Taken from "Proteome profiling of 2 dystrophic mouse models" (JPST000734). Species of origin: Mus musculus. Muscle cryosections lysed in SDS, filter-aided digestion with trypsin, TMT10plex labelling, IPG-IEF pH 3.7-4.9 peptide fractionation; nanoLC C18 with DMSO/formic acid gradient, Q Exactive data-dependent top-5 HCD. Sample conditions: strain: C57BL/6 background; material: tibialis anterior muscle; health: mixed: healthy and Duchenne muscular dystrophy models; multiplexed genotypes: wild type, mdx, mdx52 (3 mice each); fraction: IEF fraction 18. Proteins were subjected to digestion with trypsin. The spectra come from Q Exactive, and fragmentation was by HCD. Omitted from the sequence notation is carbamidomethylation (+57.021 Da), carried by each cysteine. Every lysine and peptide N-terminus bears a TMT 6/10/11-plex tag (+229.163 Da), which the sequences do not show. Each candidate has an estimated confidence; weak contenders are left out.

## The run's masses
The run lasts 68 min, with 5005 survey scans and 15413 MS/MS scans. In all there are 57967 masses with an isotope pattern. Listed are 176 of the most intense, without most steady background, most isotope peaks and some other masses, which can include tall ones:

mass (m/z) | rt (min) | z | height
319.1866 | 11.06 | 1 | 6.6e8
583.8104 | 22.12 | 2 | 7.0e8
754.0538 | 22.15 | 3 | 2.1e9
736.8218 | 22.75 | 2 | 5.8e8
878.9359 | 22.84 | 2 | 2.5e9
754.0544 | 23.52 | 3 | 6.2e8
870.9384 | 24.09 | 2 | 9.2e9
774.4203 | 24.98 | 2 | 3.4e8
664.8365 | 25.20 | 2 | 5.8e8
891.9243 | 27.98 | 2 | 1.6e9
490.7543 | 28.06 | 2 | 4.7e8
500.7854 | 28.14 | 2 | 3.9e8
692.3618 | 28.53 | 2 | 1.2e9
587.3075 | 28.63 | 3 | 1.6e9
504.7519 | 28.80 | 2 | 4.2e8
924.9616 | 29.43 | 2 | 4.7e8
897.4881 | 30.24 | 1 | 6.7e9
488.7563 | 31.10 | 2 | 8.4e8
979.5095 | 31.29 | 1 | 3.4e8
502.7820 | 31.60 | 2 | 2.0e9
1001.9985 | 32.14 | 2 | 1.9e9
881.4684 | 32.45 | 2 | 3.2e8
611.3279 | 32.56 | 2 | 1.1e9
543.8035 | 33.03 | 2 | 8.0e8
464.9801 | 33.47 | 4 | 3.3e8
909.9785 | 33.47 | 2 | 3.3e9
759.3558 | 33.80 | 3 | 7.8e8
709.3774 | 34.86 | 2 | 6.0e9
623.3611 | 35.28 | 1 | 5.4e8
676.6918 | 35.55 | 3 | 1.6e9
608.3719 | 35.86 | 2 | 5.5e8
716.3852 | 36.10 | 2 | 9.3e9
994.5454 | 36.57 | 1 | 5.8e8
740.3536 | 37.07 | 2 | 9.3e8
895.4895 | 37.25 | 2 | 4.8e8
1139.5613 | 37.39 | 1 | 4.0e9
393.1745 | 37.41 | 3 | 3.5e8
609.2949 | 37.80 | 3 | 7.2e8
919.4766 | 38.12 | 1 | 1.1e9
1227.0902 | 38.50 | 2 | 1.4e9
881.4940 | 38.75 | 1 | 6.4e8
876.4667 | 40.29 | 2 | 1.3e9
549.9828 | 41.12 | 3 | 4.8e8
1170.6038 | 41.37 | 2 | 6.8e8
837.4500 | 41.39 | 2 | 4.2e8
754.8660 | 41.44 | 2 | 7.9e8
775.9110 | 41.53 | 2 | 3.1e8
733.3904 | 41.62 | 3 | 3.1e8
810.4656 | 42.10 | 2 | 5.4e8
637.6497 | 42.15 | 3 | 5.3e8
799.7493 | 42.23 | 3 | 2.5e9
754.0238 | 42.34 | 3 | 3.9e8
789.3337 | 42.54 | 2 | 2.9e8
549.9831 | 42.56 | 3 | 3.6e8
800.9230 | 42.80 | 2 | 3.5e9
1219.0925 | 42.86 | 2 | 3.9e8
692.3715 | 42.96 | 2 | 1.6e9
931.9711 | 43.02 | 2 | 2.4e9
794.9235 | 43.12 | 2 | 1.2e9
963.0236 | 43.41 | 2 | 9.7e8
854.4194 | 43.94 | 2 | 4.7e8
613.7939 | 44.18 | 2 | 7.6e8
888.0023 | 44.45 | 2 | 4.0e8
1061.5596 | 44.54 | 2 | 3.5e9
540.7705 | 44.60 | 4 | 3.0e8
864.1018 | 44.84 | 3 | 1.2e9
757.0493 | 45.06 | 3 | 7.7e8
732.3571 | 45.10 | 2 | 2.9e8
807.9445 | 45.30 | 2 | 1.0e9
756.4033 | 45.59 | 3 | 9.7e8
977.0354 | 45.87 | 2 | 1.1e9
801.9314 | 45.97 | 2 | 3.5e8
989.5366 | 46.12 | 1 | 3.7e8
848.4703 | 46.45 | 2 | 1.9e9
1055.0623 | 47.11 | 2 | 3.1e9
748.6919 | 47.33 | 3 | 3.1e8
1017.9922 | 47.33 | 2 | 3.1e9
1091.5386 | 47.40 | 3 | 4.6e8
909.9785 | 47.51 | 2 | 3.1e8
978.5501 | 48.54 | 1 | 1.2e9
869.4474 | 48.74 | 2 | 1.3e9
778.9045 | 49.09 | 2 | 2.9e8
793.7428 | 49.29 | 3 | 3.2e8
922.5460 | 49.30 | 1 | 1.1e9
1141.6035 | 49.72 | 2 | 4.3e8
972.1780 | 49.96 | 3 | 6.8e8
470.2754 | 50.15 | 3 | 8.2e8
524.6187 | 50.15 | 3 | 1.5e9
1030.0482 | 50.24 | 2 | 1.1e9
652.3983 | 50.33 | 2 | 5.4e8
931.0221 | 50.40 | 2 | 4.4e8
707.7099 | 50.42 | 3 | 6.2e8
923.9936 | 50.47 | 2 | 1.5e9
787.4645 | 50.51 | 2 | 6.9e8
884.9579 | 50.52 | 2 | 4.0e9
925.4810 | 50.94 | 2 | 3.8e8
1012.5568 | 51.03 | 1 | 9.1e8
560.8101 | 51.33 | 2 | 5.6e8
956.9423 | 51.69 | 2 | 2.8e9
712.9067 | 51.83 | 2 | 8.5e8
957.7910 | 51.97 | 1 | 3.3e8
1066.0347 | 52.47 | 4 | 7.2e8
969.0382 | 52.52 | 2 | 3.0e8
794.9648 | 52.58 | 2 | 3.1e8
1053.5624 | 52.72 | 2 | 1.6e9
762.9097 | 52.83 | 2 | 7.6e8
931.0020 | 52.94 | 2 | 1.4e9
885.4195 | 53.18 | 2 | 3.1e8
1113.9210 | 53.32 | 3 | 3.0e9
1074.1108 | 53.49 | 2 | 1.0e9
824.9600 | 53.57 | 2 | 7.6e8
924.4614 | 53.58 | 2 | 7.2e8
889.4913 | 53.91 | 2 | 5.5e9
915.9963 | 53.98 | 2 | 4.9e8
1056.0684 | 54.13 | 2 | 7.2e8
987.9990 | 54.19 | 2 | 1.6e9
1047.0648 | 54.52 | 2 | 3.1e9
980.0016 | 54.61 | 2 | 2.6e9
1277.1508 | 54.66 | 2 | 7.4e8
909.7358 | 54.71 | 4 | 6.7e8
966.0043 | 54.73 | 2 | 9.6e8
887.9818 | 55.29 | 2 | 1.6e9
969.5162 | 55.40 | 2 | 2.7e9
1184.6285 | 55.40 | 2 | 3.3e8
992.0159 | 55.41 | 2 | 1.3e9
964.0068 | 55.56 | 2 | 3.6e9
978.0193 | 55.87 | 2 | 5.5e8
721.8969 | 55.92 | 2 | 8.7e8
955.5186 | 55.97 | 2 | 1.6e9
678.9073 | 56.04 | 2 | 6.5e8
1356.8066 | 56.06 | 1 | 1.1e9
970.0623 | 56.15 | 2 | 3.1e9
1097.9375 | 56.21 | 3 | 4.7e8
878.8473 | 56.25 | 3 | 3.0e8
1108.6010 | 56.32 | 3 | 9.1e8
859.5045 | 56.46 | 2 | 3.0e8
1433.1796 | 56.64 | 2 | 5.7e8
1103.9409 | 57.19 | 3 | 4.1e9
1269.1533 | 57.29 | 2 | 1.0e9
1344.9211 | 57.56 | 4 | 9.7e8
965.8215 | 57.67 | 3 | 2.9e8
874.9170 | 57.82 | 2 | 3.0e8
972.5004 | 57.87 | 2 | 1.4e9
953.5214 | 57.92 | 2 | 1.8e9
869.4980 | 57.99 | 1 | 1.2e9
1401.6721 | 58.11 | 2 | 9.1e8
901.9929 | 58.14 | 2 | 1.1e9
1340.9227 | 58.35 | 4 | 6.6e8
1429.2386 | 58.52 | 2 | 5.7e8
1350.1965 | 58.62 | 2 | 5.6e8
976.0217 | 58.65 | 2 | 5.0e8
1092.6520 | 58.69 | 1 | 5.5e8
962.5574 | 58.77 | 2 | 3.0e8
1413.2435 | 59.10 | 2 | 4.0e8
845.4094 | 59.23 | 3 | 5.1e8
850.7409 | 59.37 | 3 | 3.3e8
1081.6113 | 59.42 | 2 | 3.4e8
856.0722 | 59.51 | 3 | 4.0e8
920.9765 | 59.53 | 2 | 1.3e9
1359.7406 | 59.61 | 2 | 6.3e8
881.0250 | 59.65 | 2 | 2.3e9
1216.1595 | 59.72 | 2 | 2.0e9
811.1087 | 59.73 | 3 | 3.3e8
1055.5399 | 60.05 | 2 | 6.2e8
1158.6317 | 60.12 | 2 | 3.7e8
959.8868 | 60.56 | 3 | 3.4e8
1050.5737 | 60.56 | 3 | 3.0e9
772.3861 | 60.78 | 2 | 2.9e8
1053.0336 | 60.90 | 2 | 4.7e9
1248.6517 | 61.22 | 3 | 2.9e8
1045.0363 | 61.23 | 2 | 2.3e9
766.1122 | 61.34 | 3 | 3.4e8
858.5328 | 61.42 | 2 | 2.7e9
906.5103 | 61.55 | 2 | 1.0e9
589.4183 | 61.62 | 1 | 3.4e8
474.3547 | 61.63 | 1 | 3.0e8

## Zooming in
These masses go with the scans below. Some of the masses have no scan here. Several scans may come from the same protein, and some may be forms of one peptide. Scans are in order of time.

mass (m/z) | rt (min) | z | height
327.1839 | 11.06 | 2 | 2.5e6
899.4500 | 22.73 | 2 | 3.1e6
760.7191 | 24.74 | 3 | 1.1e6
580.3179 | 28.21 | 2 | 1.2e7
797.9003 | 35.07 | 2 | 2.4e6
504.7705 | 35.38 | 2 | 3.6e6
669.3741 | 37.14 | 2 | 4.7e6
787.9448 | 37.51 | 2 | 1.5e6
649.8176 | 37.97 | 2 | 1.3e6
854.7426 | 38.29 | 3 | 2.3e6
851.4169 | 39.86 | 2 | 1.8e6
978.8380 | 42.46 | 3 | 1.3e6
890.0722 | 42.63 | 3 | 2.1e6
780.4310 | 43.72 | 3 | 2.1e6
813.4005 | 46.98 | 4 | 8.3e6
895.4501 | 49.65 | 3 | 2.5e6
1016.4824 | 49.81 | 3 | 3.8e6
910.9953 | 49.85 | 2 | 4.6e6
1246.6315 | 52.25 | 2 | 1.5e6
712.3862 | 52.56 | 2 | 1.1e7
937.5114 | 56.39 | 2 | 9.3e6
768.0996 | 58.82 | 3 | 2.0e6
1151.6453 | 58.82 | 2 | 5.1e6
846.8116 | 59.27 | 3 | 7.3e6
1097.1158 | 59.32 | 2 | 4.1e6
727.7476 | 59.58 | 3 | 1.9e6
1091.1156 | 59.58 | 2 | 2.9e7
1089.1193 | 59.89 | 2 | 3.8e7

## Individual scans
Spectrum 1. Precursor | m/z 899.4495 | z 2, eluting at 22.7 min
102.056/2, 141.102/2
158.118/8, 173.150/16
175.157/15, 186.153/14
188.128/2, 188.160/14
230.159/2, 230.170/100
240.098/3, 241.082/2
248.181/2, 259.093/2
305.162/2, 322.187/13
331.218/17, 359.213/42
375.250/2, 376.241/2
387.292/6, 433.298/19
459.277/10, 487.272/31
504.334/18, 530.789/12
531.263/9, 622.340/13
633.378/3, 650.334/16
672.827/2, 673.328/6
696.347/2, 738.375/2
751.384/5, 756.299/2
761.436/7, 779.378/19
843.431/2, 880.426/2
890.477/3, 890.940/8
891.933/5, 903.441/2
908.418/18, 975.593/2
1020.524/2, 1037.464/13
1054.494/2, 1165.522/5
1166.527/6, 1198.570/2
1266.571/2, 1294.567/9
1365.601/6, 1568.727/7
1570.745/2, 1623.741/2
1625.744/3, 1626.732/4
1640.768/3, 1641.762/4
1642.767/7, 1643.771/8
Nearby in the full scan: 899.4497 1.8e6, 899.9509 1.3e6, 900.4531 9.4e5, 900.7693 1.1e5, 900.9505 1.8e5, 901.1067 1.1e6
What each peak is: {"immonium E": 102.056, "tag ion": 230.170, "int(EE-H2O)": 241.082, "int(EE)": 259.093, "a(1)": 331.218, "b(1)": 359.213, "a(2)": 459.277, "b(2)": 487.272, "y(3)": 504.334, "a(3)": 622.340, "y(4)": 633.378, "b(3)": 650.334, "a(4)": 751.384, "y(5)": 761.436, "b(4)": 779.378, "a(5)": 880.426, "y(6)": 890.477, "prec-NH3 2+": 890.940, "b(5)": 908.418, "b(6)": 1037.464, "b(7)": 1165.522, "b(7) iso1": 1166.527, "a(8)": 1266.571, "b(8)": 1294.567}
Top candidate: EQYEEEQEGKA
Match probability: 0.99
Not ruled out: none found

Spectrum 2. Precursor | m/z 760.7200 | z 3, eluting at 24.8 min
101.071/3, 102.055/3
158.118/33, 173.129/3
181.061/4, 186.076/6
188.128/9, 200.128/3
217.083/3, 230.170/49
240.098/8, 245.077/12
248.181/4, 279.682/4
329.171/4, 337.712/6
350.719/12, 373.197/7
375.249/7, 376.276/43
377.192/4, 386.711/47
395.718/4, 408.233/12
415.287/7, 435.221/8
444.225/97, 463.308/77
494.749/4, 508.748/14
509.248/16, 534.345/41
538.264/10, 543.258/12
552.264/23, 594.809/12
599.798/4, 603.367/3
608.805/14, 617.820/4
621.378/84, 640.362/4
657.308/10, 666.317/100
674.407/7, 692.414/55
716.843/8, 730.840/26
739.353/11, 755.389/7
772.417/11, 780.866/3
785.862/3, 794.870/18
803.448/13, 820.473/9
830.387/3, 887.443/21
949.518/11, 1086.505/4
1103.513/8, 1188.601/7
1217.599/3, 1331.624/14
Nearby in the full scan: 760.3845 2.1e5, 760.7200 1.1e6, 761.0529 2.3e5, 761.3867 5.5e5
What each peak is: {"immonium Q": 101.071, "immonium E": 102.055, "int(ES)": 217.083, "tag ion": 230.170, "int(DE)": 245.077, "y(1)": 376.276, "b(5) 2+": 386.711, "b(6)-H2O 2+": 435.221, "b(6) 2+": 444.225, "y(2)": 463.308, "b(7) 2+": 508.748, "b(7) 2+ iso1": 509.248, "y(3)": 534.345, "b(8)-H2O 2+": 543.258, "b(8) 2+": 552.264, "b(9)-H2O 2+": 599.798, "y(4)-H2O": 603.367, "b(9) 2+": 608.805, "y(4)": 621.378, "b(4)-NH3": 640.362, "b(10)-H2O 2+": 657.308, "b(10) 2+": 666.317, "y(5)-H2O": 674.407, "y(5)": 692.414, "b(11) 2+": 730.840, "b(5)-NH3": 755.389, "b(5)": 772.417, "b(12)-H2O 2+": 785.862, "b(12) 2+": 794.870, "y(6)-NH3": 803.448, "y(6)": 820.473, "b(13) 2+": 830.387, "b(6)": 887.443, "y(7)": 949.518, "b(8)": 1103.513, "b(10)": 1331.624}
Top candidate: AREADDESLDEQASASK
Match probability: 0.99
Not ruled out: none found

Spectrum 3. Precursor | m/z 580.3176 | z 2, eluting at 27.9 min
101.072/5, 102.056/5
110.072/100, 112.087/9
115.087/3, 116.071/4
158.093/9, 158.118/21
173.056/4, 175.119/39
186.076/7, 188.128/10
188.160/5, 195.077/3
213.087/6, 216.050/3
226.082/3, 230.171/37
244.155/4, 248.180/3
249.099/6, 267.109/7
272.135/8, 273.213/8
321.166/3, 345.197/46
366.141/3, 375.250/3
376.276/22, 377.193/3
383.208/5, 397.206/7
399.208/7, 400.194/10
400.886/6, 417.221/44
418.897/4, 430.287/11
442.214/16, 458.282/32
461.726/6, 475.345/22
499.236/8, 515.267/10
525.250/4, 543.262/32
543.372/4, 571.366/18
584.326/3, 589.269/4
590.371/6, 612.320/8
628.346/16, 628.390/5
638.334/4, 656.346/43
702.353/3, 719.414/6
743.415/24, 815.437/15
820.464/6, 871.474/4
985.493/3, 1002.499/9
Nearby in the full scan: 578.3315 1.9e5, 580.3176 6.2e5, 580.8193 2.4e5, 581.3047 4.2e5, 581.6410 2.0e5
What each peak is: {"immonium Q": 101.072, "immonium R-NH3": 112.087, "y(1)-NH3": 158.093, "y(1)": 175.119, "tag ion": 230.171, "y(2)-NH3": 272.135, "b(1)": 345.197, "y(3)-H2O": 399.208, "y(3)-NH3": 400.194, "y(3)": 417.221, "a(2)": 430.287, "b(2)": 458.282, "a(3)": 543.372, "b(3)": 571.366, "y(5)": 589.269, "b(4)": 628.390, "y(6)": 702.353, "b(5)": 743.415, "y(7)": 815.437, "b(6)": 871.474}
Top candidate: DLIGDQNR
Match probability: 0.99
Not ruled out: none found

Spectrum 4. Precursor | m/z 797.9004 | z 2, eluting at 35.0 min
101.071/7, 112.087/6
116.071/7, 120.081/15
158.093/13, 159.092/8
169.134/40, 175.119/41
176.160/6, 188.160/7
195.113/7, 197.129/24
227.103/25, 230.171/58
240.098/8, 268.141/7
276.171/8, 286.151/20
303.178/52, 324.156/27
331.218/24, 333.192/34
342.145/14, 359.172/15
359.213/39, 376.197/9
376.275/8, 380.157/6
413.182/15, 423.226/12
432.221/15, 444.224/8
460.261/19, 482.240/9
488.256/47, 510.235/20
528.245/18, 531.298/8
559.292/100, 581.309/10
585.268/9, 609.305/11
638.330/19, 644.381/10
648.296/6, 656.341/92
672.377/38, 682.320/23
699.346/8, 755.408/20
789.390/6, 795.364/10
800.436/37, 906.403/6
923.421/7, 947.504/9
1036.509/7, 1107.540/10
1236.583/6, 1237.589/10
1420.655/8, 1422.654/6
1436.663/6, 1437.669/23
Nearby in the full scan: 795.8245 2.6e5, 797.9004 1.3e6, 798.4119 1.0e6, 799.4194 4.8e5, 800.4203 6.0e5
What each peak is: {"immonium Q": 101.071, "immonium R-NH3": 112.087, "immonium F": 120.081, "y(1)-NH3": 158.093, "y(1)": 175.119, "tag ion": 230.171, "y(2)-NH3": 286.151, "y(2)": 303.178, "a(1)": 331.218, "b(1)": 359.213, "y(3)": 432.221, "a(2)": 460.261, "b(2)": 488.256, "a(3)": 531.298, "b(3)": 559.292, "a(4)": 644.381, "y(5)": 648.296, "b(4)": 672.377, "prec-NH3 2+": 789.390, "y(6)": 795.364, "b(5)": 800.436, "y(7)-NH3": 906.403, "y(7)": 923.421, "b(6)": 947.504, "y(8)": 1036.509, "y(9)": 1107.540, "y(10)": 1236.583, "y(10) iso1": 1237.589}
Top candidate: EEAIQFSEEQR
Match probability: 0.99
Not ruled out: none found

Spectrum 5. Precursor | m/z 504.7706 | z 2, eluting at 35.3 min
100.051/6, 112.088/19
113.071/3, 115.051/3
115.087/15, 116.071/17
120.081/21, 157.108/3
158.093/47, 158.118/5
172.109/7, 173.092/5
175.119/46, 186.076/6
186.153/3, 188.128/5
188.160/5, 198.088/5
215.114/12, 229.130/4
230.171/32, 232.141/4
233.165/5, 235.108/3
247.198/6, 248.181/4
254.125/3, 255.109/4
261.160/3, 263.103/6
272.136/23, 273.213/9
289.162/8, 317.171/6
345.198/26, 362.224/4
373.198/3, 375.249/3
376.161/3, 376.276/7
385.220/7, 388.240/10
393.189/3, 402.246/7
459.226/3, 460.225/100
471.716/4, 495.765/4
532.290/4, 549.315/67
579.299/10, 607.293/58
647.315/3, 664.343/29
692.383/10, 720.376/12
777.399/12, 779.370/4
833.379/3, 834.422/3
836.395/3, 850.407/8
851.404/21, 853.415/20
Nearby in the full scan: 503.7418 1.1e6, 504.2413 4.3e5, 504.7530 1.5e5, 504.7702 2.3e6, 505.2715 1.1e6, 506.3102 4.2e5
What each peak is: {"immonium R-NH3": 112.088, "int(GG)": 115.051, "immonium F": 120.081, "y(1)-H2O": 157.108, "y(1)-NH3": 158.093, "y(1)": 175.119, "y(2)-NH3": 215.114, "tag ion": 230.171, "y(2)": 232.141, "int(FL-CO)": 233.165, "int(DF-CO)": 235.108, "int(FL)": 261.160, "int(DF)": 263.103, "y(3)-NH3": 272.136, "y(3)": 289.162, "b(1)": 345.198, "y(4)-NH3": 385.220, "y(4)": 402.246, "b(2)": 460.225, "prec-H2O 2+": 495.765, "y(5)-NH3": 532.290, "y(5)": 549.315, "a(3)": 579.299, "b(3)": 607.293, "y(6)-NH3": 647.315, "y(6)": 664.343, "a(4)": 692.383, "b(4)": 720.376, "b(5)": 777.399, "b(6)": 834.422}
Top candidate: DDFLGGR
Match probability: 0.99
Not ruled out: none found

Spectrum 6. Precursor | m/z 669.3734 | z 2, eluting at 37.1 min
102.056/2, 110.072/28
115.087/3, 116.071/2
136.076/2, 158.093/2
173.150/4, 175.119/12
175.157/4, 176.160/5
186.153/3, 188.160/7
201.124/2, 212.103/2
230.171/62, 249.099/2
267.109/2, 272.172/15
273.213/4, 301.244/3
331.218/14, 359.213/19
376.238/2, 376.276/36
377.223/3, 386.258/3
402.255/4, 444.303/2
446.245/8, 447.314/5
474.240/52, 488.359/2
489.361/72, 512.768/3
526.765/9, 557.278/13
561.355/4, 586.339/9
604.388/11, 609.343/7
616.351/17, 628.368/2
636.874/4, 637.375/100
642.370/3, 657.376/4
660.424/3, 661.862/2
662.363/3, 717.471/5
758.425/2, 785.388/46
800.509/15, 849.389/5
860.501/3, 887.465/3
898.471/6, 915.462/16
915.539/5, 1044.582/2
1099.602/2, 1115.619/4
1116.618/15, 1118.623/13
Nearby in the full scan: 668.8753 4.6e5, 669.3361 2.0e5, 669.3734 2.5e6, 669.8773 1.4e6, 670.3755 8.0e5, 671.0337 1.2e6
What each peak is: {"immonium E": 102.056, "tag ion": 230.171, "a(1)": 331.218, "b(1)": 359.213, "y(1)": 376.276, "a(2)": 446.245, "b(2)": 474.240, "y(2)": 489.361, "b(3)-CH4SO": 557.278, "y(3)": 604.388, "prec-CH4SO 2+": 637.375, "y(4)": 717.471, "b(5)-CH4SO": 785.388, "y(5)-CH4SO": 800.509, "b(5)": 849.389, "b(6)-CH4SO": 898.471, "y(6)-CH4SO": 915.539}
Top candidate: EDM[Oxidation]IDIK
Match probability: 0.99
Not ruled out: none found

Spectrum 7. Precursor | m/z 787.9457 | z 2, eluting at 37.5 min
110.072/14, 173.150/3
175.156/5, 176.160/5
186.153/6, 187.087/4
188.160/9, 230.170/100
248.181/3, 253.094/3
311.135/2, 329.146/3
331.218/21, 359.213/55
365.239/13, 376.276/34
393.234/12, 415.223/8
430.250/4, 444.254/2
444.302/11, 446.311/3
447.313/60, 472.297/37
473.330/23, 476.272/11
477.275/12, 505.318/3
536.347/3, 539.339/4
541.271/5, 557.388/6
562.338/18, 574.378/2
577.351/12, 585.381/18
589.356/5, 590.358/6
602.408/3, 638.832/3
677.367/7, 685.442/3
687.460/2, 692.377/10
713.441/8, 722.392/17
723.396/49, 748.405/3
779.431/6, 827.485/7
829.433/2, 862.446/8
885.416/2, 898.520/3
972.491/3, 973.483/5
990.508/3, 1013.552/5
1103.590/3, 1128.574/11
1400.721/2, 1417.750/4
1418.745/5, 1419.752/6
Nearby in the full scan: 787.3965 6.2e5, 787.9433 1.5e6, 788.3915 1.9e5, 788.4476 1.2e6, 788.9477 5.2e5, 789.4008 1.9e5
What each peak is: {"tag ion": 230.170, "a(1)": 331.218, "b(1)": 359.213, "y(1)": 376.276, "a(2)": 444.302, "y(2)": 447.313, "b(2)": 472.297, "a(3)": 557.388, "y(3)": 562.338, "b(3)": 585.381, "y(4)": 677.367, "a(4)": 685.442, "b(4)": 713.441, "y(5)": 748.405, "prec-NH3 2+": 779.431, "b(5)": 827.485, "y(6)": 862.446, "b(6)": 898.520, "y(7)-H2O": 972.491, "y(7)-NH3": 973.483, "y(7)": 990.508, "b(7)": 1013.552, "y(8)": 1103.590, "b(8)": 1128.574}
Top candidate: ELLQNADDAK
Match probability: 0.99
Not ruled out: none found

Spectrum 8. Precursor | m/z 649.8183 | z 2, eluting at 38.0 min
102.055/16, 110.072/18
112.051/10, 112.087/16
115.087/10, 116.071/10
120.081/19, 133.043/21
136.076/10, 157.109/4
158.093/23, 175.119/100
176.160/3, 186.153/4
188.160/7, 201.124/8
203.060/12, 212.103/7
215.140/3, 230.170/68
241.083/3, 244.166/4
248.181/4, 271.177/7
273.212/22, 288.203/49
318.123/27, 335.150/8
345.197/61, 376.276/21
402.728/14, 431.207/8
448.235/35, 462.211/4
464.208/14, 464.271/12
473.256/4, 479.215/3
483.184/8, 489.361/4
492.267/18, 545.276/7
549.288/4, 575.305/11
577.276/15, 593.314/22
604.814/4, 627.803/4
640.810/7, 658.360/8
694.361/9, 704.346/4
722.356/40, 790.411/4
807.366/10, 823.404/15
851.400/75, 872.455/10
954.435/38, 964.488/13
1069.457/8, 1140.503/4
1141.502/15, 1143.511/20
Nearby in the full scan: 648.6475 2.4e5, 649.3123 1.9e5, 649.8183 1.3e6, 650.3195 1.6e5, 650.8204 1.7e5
What each peak is: {"immonium E": 102.055, "immonium R-NH3": 112.087, "immonium F": 120.081, "immonium C(cam)": 133.043, "y(1)-H2O": 157.109, "y(1)-NH3": 158.093, "y(1)": 175.119, "tag ion": 230.170, "y(2)-NH3": 318.123, "y(2)": 335.150, "b(1)": 345.197, "y(3)-NH3": 431.207, "y(3)": 448.235, "a(2)": 464.271, "b(2)": 492.267, "b(3)-H2O": 575.305, "y(4)": 577.276, "b(3)": 593.314, "prec-H2O 2+": 640.810, "a(4)": 694.361, "b(4)-H2O": 704.346, "b(4)": 722.356, "y(6)": 807.366, "a(5)": 823.404, "b(5)": 851.400, "y(7)": 954.435, "b(6)": 964.488}
Top candidate: DFTEEICR
Match probability: 0.99
Not ruled out: none found

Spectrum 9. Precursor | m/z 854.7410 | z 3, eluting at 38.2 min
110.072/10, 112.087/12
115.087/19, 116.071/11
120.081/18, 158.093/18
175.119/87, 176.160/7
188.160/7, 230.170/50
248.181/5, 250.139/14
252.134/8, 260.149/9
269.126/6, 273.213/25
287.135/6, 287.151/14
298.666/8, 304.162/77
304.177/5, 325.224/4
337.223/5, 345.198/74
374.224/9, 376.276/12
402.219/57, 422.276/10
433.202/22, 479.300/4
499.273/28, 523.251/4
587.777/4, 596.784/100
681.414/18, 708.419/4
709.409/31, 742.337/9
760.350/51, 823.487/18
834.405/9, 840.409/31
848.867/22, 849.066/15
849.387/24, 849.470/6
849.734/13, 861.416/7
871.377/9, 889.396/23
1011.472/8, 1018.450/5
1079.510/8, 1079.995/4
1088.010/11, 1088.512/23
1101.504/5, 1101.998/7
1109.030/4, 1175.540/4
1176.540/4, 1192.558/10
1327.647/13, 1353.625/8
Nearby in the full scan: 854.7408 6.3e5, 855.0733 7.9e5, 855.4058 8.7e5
What each peak is: {"immonium R-NH3": 112.087, "immonium F": 120.081, "y(1)-NH3": 158.093, "y(1)": 175.119, "tag ion": 230.170, "int(GPP)": 252.134, "y(2)-NH3": 287.135, "y(2)": 304.162, "int(FR)": 304.177, "b(1)": 345.198, "a(2)": 374.224, "b(2)": 402.219, "y(3)": 433.202, "b(3)": 499.273, "y(8) 2+": 523.251, "y(9)-H2O 2+": 587.777, "y(9) 2+": 596.784, "a(5)": 681.414, "b(5)": 709.409, "y(6)-H2O": 742.337, "y(6)": 760.350, "y(14) 2+": 848.867, "y(7)-H2O": 871.377, "y(7)": 889.396, "y(19) 2+": 1109.030, "y(9)-NH3": 1175.540, "y(9)-NH3 iso1": 1176.540, "y(9)": 1192.558}
Top candidate: DGPPLRGSNMDFREPTEEER at M+1
Match probability: 0.70
Not ruled out: DGPPLRGSN[Deamidated]MDFREPTEEER - 0.20

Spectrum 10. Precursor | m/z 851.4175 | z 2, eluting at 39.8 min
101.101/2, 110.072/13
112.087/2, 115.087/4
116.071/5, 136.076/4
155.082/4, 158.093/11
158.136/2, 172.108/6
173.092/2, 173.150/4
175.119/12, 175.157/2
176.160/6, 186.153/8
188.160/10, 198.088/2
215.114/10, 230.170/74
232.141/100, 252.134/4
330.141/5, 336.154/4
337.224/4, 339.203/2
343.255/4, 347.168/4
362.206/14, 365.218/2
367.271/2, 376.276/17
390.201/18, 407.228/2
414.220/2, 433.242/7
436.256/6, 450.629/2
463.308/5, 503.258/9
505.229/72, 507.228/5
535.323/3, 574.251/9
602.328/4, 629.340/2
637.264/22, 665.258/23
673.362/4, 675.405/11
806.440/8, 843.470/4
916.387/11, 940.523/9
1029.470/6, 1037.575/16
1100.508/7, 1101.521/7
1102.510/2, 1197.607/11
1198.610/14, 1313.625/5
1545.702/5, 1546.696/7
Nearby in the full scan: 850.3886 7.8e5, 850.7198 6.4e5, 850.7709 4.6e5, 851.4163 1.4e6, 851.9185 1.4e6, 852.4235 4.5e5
What each peak is: {"immonium R-NH3": 112.087, "int(PG)": 155.082, "y(1)-NH3": 158.093, "y(1)": 175.119, "y(2)-NH3": 215.114, "tag ion": 230.170, "y(2)": 232.141, "int(PPG)": 252.134, "y(3)-NH3": 330.141, "int(PGLA)": 339.203, "y(3)": 347.168, "a(1)": 362.206, "int(PPGL)": 365.218, "b(1)": 390.201, "int(PPGLA)": 436.256, "y(5)": 503.258, "b(2)": 505.229, "int(PPGLAV)": 535.323, "y(6)": 602.328, "a(3)": 637.264, "b(3)": 665.258, "y(7)": 673.362, "y(9)": 843.470, "b(6)": 916.387, "y(10)": 940.523, "b(7)": 1029.470, "y(11)": 1037.575, "b(8)": 1100.508, "b(8) iso1": 1101.521, "y(12)": 1197.607, "y(12) iso1": 1198.610}
Top candidate: CDCPPGLAVGVDGR
Match probability: 0.99
Not ruled out: none found

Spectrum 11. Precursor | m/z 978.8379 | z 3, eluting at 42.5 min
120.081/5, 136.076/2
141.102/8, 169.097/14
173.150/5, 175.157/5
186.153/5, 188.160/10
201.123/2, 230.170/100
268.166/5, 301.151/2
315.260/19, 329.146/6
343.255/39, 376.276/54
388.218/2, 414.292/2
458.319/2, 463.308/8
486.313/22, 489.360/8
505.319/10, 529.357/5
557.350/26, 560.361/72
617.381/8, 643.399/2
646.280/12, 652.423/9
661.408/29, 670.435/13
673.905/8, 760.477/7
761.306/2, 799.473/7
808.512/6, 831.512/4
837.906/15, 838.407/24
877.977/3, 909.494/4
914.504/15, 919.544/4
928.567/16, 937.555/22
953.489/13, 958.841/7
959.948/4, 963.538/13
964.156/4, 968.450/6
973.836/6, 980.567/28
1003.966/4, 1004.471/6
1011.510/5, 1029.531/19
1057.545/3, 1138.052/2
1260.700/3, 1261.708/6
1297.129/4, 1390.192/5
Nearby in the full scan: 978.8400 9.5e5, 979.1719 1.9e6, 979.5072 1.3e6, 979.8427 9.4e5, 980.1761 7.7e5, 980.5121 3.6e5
What each peak is: {"int(AP-CO)": 141.102, "int(AP)": 169.097, "int(VT)": 201.123, "tag ion": 230.170, "int(PAV)": 268.166, "a(1)": 315.260, "b(1)": 343.255, "y(1)": 376.276, "a(2)": 458.319, "y(2)": 463.308, "b(2)": 486.313, "a(3)": 529.357, "b(3)": 557.350, "y(3)": 560.361, "y(4)-H2O": 643.399, "b(4)-H2O": 652.423, "y(4)": 661.408, "b(4)": 670.435, "y(5)": 760.477, "b(5)": 799.473, "y(6)": 831.512, "b(13) 2+": 837.906, "b(13) 2+ iso1": 838.407, "b(6)": 914.504, "y(7)": 928.567, "y(17) 2+": 953.489, "b(16)-NH3 2+": 959.948, "b(16) 2+": 968.450, "b(17) 2+": 1003.966, "b(17) 2+ iso1": 1004.471, "b(7)": 1029.531, "y(11)": 1260.700}
Top candidate: LE[Methyl]AIEDDSGRETDSSSAPAVTPSK
Match probability: 0.90
Not ruled out: none found

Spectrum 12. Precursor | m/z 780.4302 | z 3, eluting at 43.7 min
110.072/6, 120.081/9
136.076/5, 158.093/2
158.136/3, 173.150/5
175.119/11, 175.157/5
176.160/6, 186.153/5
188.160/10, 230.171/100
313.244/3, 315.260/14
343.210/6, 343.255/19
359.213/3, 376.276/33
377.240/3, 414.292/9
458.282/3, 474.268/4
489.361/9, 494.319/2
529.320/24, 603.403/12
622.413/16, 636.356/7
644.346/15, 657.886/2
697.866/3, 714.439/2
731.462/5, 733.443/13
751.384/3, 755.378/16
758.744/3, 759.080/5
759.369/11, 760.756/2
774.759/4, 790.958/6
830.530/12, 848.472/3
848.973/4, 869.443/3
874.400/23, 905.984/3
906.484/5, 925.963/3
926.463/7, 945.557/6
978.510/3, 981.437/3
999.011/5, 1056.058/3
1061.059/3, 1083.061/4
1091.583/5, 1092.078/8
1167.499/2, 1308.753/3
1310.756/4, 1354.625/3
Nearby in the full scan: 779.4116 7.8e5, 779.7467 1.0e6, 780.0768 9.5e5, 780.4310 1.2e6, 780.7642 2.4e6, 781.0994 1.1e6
What each peak is: {"immonium Y": 136.076, "tag ion": 230.171, "a(1)": 315.260, "b(1)": 343.255, "y(1)": 376.276, "b(2)": 414.292, "y(2)": 489.361, "b(3)": 529.320, "y(3)": 603.403, "int(DYK)": 636.356, "b(4)": 644.346, "b(8) 2+": 697.866, "y(4)-NH3": 714.439, "y(4)": 731.462, "y(8) 2+": 733.443, "int(DDYK)": 751.384, "b(9) 2+": 755.378, "b(5)": 759.369, "prec-NH3 3+": 774.759, "y(9) 2+": 790.958, "y(5)": 830.530, "y(10) 2+": 848.472, "y(10) 2+ iso1": 848.973, "b(6)": 874.400, "y(11) 2+": 905.984, "y(11) 2+ iso1": 906.484, "b(12) 2+": 925.963, "b(12) 2+ iso1": 926.463, "y(6)": 945.557, "y(13) 2+": 999.011}
Top candidate: LADDDDYKDVQNLK
Match probability: 0.99
Not ruled out: none found

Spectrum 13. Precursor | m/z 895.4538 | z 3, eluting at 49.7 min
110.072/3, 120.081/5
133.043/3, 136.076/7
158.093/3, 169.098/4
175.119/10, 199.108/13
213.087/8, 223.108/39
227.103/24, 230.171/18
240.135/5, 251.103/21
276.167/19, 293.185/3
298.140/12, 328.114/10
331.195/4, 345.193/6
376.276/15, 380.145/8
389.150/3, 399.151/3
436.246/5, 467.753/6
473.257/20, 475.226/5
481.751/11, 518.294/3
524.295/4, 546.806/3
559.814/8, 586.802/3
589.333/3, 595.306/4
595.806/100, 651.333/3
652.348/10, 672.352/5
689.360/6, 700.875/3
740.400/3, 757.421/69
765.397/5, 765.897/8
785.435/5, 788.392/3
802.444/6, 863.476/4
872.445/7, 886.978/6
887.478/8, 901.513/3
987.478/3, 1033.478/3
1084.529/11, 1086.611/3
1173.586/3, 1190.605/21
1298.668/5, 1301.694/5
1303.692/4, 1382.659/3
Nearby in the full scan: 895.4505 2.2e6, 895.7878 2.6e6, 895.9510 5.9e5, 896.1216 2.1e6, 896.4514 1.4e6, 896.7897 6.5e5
What each peak is: {"immonium C(cam)": 133.043, "y(1)-NH3": 158.093, "int(AP)": 169.098, "y(1)": 175.119, "int(PE-CO)": 199.108, "int(PD)": 213.087, "int(PE)": 227.103, "tag ion": 230.171, "int(PAA)": 240.135, "y(2)": 276.167, "int(PEA)": 298.140, "int(PDD)": 328.114, "b(4) 2+": 345.193, "int(CLD)": 389.150, "int(APDD)": 399.151, "b(6) 2+": 481.751, "y(4)": 518.294, "b(8)-H2O 2+": 586.802, "y(5)": 589.333, "b(8) 2+": 595.806, "b(9) 2+": 652.348, "b(4)-NH3": 672.352, "b(10) 2+": 700.875, "y(7)-NH3": 740.400, "y(7)": 757.421, "b(11) 2+": 765.397, "b(11) 2+ iso1": 765.897, "b(5)-NH3": 785.435, "y(8)": 872.445, "y(9)": 987.478, "y(10)": 1084.529, "b(8)-NH3": 1173.586, "b(8)": 1190.605, "b(9)": 1303.692}
Top candidate: SRSELCLDLPEAPDDPAALETR
Match probability: 0.99
Not ruled out: none found

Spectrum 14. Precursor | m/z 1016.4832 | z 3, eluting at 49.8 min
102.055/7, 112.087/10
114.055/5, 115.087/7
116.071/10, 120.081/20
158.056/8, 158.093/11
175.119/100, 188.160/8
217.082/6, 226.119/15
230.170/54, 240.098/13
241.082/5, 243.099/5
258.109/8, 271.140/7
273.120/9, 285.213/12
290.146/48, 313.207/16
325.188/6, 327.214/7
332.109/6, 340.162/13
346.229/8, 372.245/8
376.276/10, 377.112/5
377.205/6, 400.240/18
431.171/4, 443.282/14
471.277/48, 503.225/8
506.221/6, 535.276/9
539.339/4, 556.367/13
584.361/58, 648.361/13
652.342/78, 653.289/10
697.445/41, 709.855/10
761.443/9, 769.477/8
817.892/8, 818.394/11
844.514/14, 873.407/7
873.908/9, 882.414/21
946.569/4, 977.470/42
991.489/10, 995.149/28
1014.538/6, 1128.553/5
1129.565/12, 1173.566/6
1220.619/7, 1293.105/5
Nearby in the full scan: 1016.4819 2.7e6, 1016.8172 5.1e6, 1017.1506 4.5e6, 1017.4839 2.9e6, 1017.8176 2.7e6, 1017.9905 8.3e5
What each peak is: {"immonium E": 102.055, "immonium R-NH3": 112.087, "immonium F": 120.081, "y(1)-NH3": 158.093, "y(1)": 175.119, "int(ES)": 217.082, "int(PQ)": 226.119, "tag ion": 230.170, "y(2)-NH3": 273.120, "y(2)": 290.146, "int(PQV)": 325.188, "int(IGR)": 327.214, "int(DES)": 332.109, "int(TCD)": 377.112, "b(1)": 377.205, "b(2)-CH4SO": 400.240, "b(3)-CH4SO": 471.277, "y(4)": 506.221, "b(3)": 535.276, "b(4)-CH4SO": 584.361, "b(4)": 648.361, "y(11) 2+": 652.342, "y(5)": 653.289, "b(5)-CH4SO": 697.445, "y(12) 2+": 709.855, "b(5)": 761.443, "y(14) 2+": 817.892, "y(14) 2+ iso1": 818.394, "b(6)-CH4SO": 844.514, "y(15)-H2O 2+": 873.407, "y(15)-NH3 2+": 873.908, "y(15) 2+": 882.414, "y(8)": 977.470, "prec-CH4SO 3+": 995.149, "y(10)-NH3": 1173.566, "b(9)-CH4SO": 1220.619}
Top candidate: M[Oxidation]SAIIFTCDESEDIGRPQVFSEDR
Match probability: 0.99
Not ruled out: none found

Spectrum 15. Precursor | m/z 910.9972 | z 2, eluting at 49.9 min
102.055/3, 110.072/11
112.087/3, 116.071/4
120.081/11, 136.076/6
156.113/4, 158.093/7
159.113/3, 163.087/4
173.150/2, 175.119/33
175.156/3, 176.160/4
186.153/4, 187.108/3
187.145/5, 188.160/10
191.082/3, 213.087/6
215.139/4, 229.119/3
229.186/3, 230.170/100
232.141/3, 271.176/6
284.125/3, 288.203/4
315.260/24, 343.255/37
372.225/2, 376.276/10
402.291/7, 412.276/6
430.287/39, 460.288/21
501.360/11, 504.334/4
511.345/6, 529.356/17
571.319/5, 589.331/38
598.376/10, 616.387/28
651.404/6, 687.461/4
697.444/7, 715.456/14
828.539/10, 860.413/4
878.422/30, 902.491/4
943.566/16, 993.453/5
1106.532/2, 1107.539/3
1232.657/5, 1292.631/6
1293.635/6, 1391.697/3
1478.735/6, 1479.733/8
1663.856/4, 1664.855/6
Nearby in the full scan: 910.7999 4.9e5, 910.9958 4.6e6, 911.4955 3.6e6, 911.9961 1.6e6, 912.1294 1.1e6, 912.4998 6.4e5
What each peak is: {"immonium E": 102.055, "immonium R-NH3": 112.087, "y(1)-NH3": 158.093, "int(SV-CO)": 159.113, "y(1)": 175.119, "int(SV)": 187.108, "int(TI-CO)": 187.145, "int(TI)": 215.139, "int(ID)": 229.119, "tag ion": 230.170, "y(2)-NH3": 271.176, "y(2)": 288.203, "a(1)": 315.260, "b(1)": 343.255, "y(3)-NH3": 372.225, "a(2)": 402.291, "b(2)-H2O": 412.276, "b(2)": 430.287, "y(4)": 460.288, "a(3)": 501.360, "b(3)-H2O": 511.345, "b(3)": 529.356, "y(5)-H2O": 571.319, "y(5)": 589.331, "b(4)-H2O": 598.376, "b(4)": 616.387, "a(5)": 687.461, "b(5)-H2O": 697.444, "b(5)": 715.456, "b(6)": 828.539, "y(8)-H2O": 860.413, "y(8)": 878.422, "b(7)": 943.566, "y(9)": 993.453, "y(10)": 1106.532, "b(10)": 1232.657, "y(12)": 1292.631, "y(12) iso1": 1293.635, "y(13)": 1391.697, "y(14)": 1478.735, "y(14) iso1": 1479.733}
Top candidate: LSVSVIDSSDEATIR
Match probability: 0.99
Not ruled out: none found

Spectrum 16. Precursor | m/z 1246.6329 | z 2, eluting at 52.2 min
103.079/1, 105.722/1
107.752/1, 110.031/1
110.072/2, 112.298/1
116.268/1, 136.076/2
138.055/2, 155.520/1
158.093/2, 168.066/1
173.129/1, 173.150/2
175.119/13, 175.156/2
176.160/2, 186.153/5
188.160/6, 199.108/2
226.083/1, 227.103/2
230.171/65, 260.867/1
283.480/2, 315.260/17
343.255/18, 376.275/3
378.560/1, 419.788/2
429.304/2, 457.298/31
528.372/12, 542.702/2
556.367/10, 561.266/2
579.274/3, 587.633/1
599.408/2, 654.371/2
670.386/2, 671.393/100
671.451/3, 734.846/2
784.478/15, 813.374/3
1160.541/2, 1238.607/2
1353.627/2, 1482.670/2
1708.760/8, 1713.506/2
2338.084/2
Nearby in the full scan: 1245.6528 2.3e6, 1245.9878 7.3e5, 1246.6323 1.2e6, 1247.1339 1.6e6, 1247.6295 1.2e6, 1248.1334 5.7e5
What each peak is: {"y(1)-NH3": 158.093, "y(1)": 175.119, "int(PE-CO)": 199.108, "int(PE)": 227.103, "tag ion": 230.171, "a(1)": 315.260, "b(1)": 343.255, "a(2)": 429.304, "b(2)": 457.298, "a(3)": 528.372, "b(3)": 556.367, "y(5)-H2O": 561.266, "y(5)": 579.274, "b(4)-NH3": 654.371, "b(4)": 671.393, "b(5)": 784.478, "y(7)": 813.374, "y(13)": 1482.670}
Top candidate: INVDIPEEANQNLSFSSTER
Match probability: 0.99
Not ruled out: none found

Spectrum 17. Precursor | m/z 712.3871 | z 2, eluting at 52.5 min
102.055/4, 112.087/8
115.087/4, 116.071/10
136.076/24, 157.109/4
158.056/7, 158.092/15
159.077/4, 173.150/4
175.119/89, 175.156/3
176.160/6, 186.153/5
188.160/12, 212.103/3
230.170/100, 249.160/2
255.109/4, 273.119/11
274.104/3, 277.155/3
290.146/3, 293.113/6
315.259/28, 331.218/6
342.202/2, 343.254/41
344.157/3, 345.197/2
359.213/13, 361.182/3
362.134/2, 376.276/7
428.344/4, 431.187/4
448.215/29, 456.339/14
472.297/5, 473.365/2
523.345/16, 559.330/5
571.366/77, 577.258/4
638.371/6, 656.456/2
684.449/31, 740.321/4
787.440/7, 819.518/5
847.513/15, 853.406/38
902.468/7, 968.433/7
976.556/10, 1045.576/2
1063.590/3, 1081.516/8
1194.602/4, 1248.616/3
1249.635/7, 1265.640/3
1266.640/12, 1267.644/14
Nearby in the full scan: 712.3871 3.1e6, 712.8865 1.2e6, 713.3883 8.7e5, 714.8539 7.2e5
What each peak is: {"immonium E": 102.055, "immonium R-NH3": 112.087, "immonium Y": 136.076, "y(1)-H2O": 157.109, "y(1)-NH3": 158.092, "int(SA)": 159.077, "y(1)": 175.119, "tag ion": 230.170, "int(LY-CO)": 249.160, "y(2)-NH3": 273.119, "int(SAD)": 274.104, "int(LY)": 277.155, "y(2)": 290.146, "int(YE)": 293.113, "a(1)": 315.259, "int(LDL)": 342.202, "b(1)": 343.254, "y(3)-NH3": 344.157, "y(3)": 361.182, "a(2)": 428.344, "y(4)-NH3": 431.187, "y(4)": 448.215, "b(2)": 456.339, "b(3)": 571.366, "y(5)": 577.258, "a(4)": 656.456, "b(4)": 684.449, "y(6)": 740.321, "a(5)": 819.518, "b(5)": 847.513, "y(7)": 853.406, "y(8)": 968.433, "b(6)": 976.556, "b(7)-H2O": 1045.576, "b(7)": 1063.590, "y(9)": 1081.516}
Top candidate: LLDLYESADR
Match probability: 0.99
Not ruled out: none found

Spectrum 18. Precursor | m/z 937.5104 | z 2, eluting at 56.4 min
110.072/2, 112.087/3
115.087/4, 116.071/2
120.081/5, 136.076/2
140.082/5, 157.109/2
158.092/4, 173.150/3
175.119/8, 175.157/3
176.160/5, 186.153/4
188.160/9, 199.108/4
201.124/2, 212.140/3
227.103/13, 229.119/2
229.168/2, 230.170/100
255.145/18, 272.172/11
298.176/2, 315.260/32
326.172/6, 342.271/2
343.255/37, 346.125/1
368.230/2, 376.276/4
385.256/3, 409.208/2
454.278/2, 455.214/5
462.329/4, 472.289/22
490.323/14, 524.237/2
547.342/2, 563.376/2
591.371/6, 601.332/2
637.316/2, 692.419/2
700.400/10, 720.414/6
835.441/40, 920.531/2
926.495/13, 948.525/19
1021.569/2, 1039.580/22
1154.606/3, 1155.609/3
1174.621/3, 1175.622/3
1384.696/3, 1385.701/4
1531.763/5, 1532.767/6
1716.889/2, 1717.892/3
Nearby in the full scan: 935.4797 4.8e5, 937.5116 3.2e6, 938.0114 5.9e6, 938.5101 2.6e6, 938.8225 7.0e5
What each peak is: {"immonium R-NH3": 112.087, "immonium F": 120.081, "y(1)-H2O": 157.109, "y(1)-NH3": 158.092, "y(1)": 175.119, "int(PE-CO)": 199.108, "int(SL)": 201.124, "int(PE)": 227.103, "int(DL)": 229.119, "tag ion": 230.170, "y(2)-NH3": 255.145, "y(2)": 272.172, "int(SLP)": 298.176, "a(1)": 315.260, "int(DLP)": 326.172, "b(1)": 343.255, "int(TED)": 346.125, "y(3)-NH3": 368.230, "y(3)": 385.256, "y(4)-H2O": 454.278, "int(EDLP)": 455.214, "a(2)": 462.329, "y(4)": 472.289, "b(2)": 490.323, "a(3)": 563.376, "b(3)": 591.371, "y(5)": 601.332, "a(4)": 692.419, "y(6)": 700.400, "b(4)": 720.414, "b(5)": 835.441, "a(6)": 920.531, "y(8)": 926.495, "b(6)": 948.525, "y(9)-H2O": 1021.569, "y(9)": 1039.580, "y(10)": 1154.606, "y(10) iso1": 1155.609, "b(8)": 1174.621, "b(8) iso1": 1175.622, "y(12)": 1384.696, "y(12) iso1": 1385.701, "y(13)": 1531.763, "y(13) iso1": 1532.767}
Top candidate: IFTEDLPEVESLPR
Match probability: 0.99
Not ruled out: none found

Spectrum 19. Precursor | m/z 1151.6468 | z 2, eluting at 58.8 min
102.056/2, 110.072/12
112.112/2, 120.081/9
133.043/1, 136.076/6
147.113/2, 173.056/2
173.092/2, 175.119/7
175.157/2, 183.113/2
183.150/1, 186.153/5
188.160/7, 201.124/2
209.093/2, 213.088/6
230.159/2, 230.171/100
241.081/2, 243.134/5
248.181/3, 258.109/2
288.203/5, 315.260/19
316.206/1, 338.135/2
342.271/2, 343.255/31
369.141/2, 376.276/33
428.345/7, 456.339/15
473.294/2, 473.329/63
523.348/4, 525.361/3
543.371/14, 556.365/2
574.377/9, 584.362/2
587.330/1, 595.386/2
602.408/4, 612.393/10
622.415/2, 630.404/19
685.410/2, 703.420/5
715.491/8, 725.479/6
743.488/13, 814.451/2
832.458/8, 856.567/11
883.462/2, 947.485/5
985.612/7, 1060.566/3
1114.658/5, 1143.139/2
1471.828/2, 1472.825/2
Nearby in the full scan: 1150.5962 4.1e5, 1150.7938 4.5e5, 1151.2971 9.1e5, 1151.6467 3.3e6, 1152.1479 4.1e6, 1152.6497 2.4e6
What each peak is: {"immonium E": 102.056, "int(LS-H2O)": 183.113, "int(LS)": 201.124, "tag ion": 230.171, "int(LE)": 243.134, "int(EQ)": 258.109, "a(1)": 315.260, "b(1)": 343.255, "y(1)": 376.276, "a(2)": 428.345, "b(2)": 456.339, "y(2)": 473.329, "b(3)-H2O": 525.361, "b(3)": 543.371, "y(3)-H2O": 556.365, "y(3)": 574.377, "a(4)": 602.408, "b(4)-H2O": 612.393, "b(4)": 630.404, "y(4)-H2O": 685.410, "y(4)": 703.420, "a(5)": 715.491, "b(5)-H2O": 725.479, "b(5)": 743.488, "y(5)-H2O": 814.451, "y(5)": 832.458, "b(6)": 856.567, "y(6)": 947.485, "b(7)": 985.612, "y(7)": 1060.566, "b(8)": 1114.658, "prec-NH3 2+": 1143.139}
Top candidate: LLSSILEEQLDEETPK
Match probability: 0.99
Not ruled out: none found

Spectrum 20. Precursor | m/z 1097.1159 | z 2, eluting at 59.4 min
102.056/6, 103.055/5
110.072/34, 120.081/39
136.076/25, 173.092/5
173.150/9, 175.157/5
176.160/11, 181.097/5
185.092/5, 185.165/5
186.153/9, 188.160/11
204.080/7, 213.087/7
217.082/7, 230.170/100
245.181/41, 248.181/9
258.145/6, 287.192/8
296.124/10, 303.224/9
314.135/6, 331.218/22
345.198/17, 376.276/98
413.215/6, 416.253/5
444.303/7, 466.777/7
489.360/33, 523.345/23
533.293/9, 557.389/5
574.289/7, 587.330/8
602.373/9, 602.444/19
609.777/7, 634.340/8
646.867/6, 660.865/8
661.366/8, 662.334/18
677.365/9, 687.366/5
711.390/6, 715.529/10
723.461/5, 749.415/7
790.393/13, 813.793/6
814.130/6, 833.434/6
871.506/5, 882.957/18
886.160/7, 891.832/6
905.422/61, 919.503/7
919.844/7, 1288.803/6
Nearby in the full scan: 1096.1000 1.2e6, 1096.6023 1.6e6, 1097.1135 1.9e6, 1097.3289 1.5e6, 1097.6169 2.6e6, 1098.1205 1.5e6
What each peak is: {"immonium E": 102.056, "immonium F": 120.081, "tag ion": 230.170, "int(PDT-H2O)": 296.124, "a(1)": 303.224, "int(PDT)": 314.135, "b(1)": 331.218, "y(1)": 376.276, "y(2)": 489.360, "b(2)": 533.293, "int(PDTFL)": 574.289, "y(3)": 602.444, "a(3)": 634.340, "b(3)": 662.334, "y(4)": 715.529, "b(4)": 790.393, "b(5)": 905.422, "y(9)": 1288.803}
Top candidate: TW[Oxidation]EQDPDTFLIIIK
Match probability: 0.90
Not ruled out: none found

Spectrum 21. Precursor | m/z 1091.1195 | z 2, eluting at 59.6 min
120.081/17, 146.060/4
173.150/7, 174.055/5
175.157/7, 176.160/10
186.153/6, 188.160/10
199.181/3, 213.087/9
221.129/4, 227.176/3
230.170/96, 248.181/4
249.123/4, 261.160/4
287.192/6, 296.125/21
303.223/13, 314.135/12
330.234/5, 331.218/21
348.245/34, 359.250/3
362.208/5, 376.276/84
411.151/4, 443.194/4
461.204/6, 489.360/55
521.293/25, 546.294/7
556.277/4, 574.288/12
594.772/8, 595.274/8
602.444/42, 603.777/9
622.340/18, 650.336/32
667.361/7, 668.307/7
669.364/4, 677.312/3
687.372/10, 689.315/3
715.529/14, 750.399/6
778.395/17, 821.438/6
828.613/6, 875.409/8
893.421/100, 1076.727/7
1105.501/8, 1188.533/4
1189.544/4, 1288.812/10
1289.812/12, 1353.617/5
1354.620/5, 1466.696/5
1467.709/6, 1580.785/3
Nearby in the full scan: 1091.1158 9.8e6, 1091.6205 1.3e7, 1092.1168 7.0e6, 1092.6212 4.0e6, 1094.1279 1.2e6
Compared with scan 20, the neutral mass is about 11.99 Da lighter. Recurring here: that scan's b(1), y(1), y(2), y(3), y(4) and y(9). Shifted by that mass: scan 20's b(2) to 521.293, b(3) to 650.336, b(4) to 778.395, b(5) to 893.421.
What each peak is: {"immonium F": 120.081, "int(LI-CO)": 199.181, "int(DP)": 213.087, "int(TF-CO)": 221.129, "int(LI)": 227.176, "tag ion": 230.170, "int(TF)": 249.123, "int(FL)": 261.160, "int(PDT-H2O)": 296.125, "a(1)": 303.223, "int(PDT)": 314.135, "b(1)": 331.218, "y(1)-NH3": 359.250, "int(TFL)": 362.208, "y(1)": 376.276, "int(PDTF)": 461.204, "y(2)": 489.360, "b(2)": 521.293, "int(PDTFL)": 574.288, "y(3)": 602.444, "a(3)": 622.340, "b(3)": 650.336, "int(PDTFLI)": 687.372, "y(4)": 715.529, "a(4)": 750.399, "b(4)": 778.395, "y(5)": 828.613, "b(5)-H2O": 875.409, "b(5)": 893.421, "y(7)": 1076.727, "b(7)": 1105.501, "b(8)-H2O": 1188.533, "b(8)-H2O iso1": 1189.544, "y(9)": 1288.812, "y(9) iso1": 1289.812, "b(9)": 1353.617, "b(9) iso1": 1354.620, "b(10)": 1466.696, "b(10) iso1": 1467.709}
Top candidate: TW[Trp->Kynurenin]EQDPDTFLIIIK
Match probability: 0.90
Not ruled out: none found

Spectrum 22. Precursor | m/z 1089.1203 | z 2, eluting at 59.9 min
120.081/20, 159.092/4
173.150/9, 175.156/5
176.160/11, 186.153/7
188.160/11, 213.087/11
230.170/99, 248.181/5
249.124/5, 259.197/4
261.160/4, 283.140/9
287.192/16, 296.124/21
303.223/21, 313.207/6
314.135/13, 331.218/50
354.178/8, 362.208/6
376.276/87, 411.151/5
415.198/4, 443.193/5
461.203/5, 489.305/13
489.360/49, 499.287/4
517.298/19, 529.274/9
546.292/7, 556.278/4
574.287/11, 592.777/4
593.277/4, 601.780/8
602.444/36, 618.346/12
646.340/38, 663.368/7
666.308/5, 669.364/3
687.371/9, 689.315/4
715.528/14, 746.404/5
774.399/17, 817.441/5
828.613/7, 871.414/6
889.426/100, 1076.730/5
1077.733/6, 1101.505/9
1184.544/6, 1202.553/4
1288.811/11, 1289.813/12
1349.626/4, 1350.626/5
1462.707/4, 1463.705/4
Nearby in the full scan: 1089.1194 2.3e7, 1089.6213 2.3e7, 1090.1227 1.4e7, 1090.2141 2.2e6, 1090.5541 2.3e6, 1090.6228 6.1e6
Compared with scan 21, the neutral mass is about 4.00 Da lighter. Recurring here: scan 21's b(1), y(1), y(2), y(3), y(4), y(5), y(7) and y(9). Moved by the same mass: that scan's b(2) to 517.298, b(3) to 646.340, b(4) to 774.399, b(5) to 889.426, b(7) to 1101.505.
What each peak is: {"immonium F": 120.081, "immonium W": 159.092, "int(DP)": 213.087, "tag ion": 230.170, "int(TF)": 249.124, "int(FL)": 261.160, "int(PDT-H2O)": 296.124, "a(1)": 303.223, "int(PDT)": 314.135, "b(1)": 331.218, "int(TFL)": 362.208, "y(1)": 376.276, "int(PDTF)": 461.203, "a(2)": 489.305, "y(2)": 489.360, "b(2)-H2O": 499.287, "b(2)": 517.298, "int(PDTFL)": 574.287, "y(3)": 602.444, "a(3)": 618.346, "b(3)": 646.340, "int(PDTFLI)": 687.371, "y(4)": 715.528, "a(4)": 746.404, "b(4)": 774.399, "y(5)": 828.613, "b(5)-H2O": 871.414, "b(5)": 889.426, "y(7)": 1076.730, "y(7) iso1": 1077.733, "b(7)": 1101.505, "b(8)-H2O": 1184.544, "b(8)": 1202.553, "y(9)": 1288.811, "y(9) iso1": 1289.813, "b(9)": 1349.626, "b(9) iso1": 1350.626, "b(10)": 1462.707, "b(10) iso1": 1463.705}
Top candidate: TWEQDPDTFLIIIK
Match probability: 0.99
Not ruled out: none found

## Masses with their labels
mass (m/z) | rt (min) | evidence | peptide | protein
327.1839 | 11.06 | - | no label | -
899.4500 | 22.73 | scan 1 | EQYEEEQEGKA | Myh8 (or a close relative)
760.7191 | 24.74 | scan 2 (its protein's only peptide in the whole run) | AREADDESLDEQASASK | Cdc42ep4 (rests on one peptide)
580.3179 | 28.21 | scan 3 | DLIGDQNR | Myof
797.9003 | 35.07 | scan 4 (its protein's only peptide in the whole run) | EEAIQFSEEQR | Xrcc5 (rests on one peptide)
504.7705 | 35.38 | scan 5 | DDFLGGR | Eif4h
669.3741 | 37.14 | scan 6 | EDM[Oxidation]IDIK | Rab6a
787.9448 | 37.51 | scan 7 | ELLQNADDAK | Sacs
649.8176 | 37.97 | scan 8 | DFTEEICR | Idh3a
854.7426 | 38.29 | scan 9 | DGPPLRGSNMDFREPTEEER at M+1 (uncertain) | Eif4h
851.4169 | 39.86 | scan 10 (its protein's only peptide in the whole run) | CDCPPGLAVGVDGR | Fbn2 (rests on one peptide)
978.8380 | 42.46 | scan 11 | LE[Methyl]AIEDDSGRETDSSSAPAVTPSK | Usp14
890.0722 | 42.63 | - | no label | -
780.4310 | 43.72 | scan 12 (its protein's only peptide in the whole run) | LADDDDYKDVQNLK | Spta1 (rests on one peptide)
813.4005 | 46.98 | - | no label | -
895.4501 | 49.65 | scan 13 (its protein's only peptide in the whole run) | SRSELCLDLPEAPDDPAALETR | Kank2 (rests on one peptide)
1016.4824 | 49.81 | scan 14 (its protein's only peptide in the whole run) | M[Oxidation]SAIIFTCDESEDIGRPQVFSEDR | Igf2r (rests on one peptide)
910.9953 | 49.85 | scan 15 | LSVSVIDSSDEATIR | Sacs
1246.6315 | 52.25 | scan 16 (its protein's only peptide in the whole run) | INVDIPEEANQNLSFSSTER | Lrrc40 (rests on one peptide)
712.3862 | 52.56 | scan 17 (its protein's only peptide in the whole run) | LLDLYESADR | Skic3 (rests on one peptide)
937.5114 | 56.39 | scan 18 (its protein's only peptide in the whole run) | IFTEDLPEVESLPR | Vps39 (rests on one peptide)
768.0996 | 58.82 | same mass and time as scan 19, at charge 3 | LLSSILEEQLDEETPK | Sacs
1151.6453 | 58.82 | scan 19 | LLSSILEEQLDEETPK | Sacs
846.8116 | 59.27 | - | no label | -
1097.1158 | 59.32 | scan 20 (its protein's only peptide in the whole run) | TW[Oxidation]EQDPDTFLIIIK | Hibch (rests on one peptide)
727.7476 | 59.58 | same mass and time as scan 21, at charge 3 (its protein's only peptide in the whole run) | TW[Trp->Kynurenin]EQDPDTFLIIIK | Hibch (rests on one peptide)
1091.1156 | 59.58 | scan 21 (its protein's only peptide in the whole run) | TW[Trp->Kynurenin]EQDPDTFLIIIK | Hibch (rests on one peptide)
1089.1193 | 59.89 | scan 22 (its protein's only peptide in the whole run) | TWEQDPDTFLIIIK | Hibch (rests on one peptide)

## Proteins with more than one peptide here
- Scans 5 and 9: 2 peptides of Eukaryotic translation initiation factor 4H (Eif4h, Q9WUK2). These scans cover residues 160-166 and 186-205 of its 248 residues.
- Scans 7, 15 and 19: 3 peptides of Sacsin (Sacs, Q9JLC8). These scans cover residues 964-978, 2550-2559 and 3975-3990 of its 4582 residues.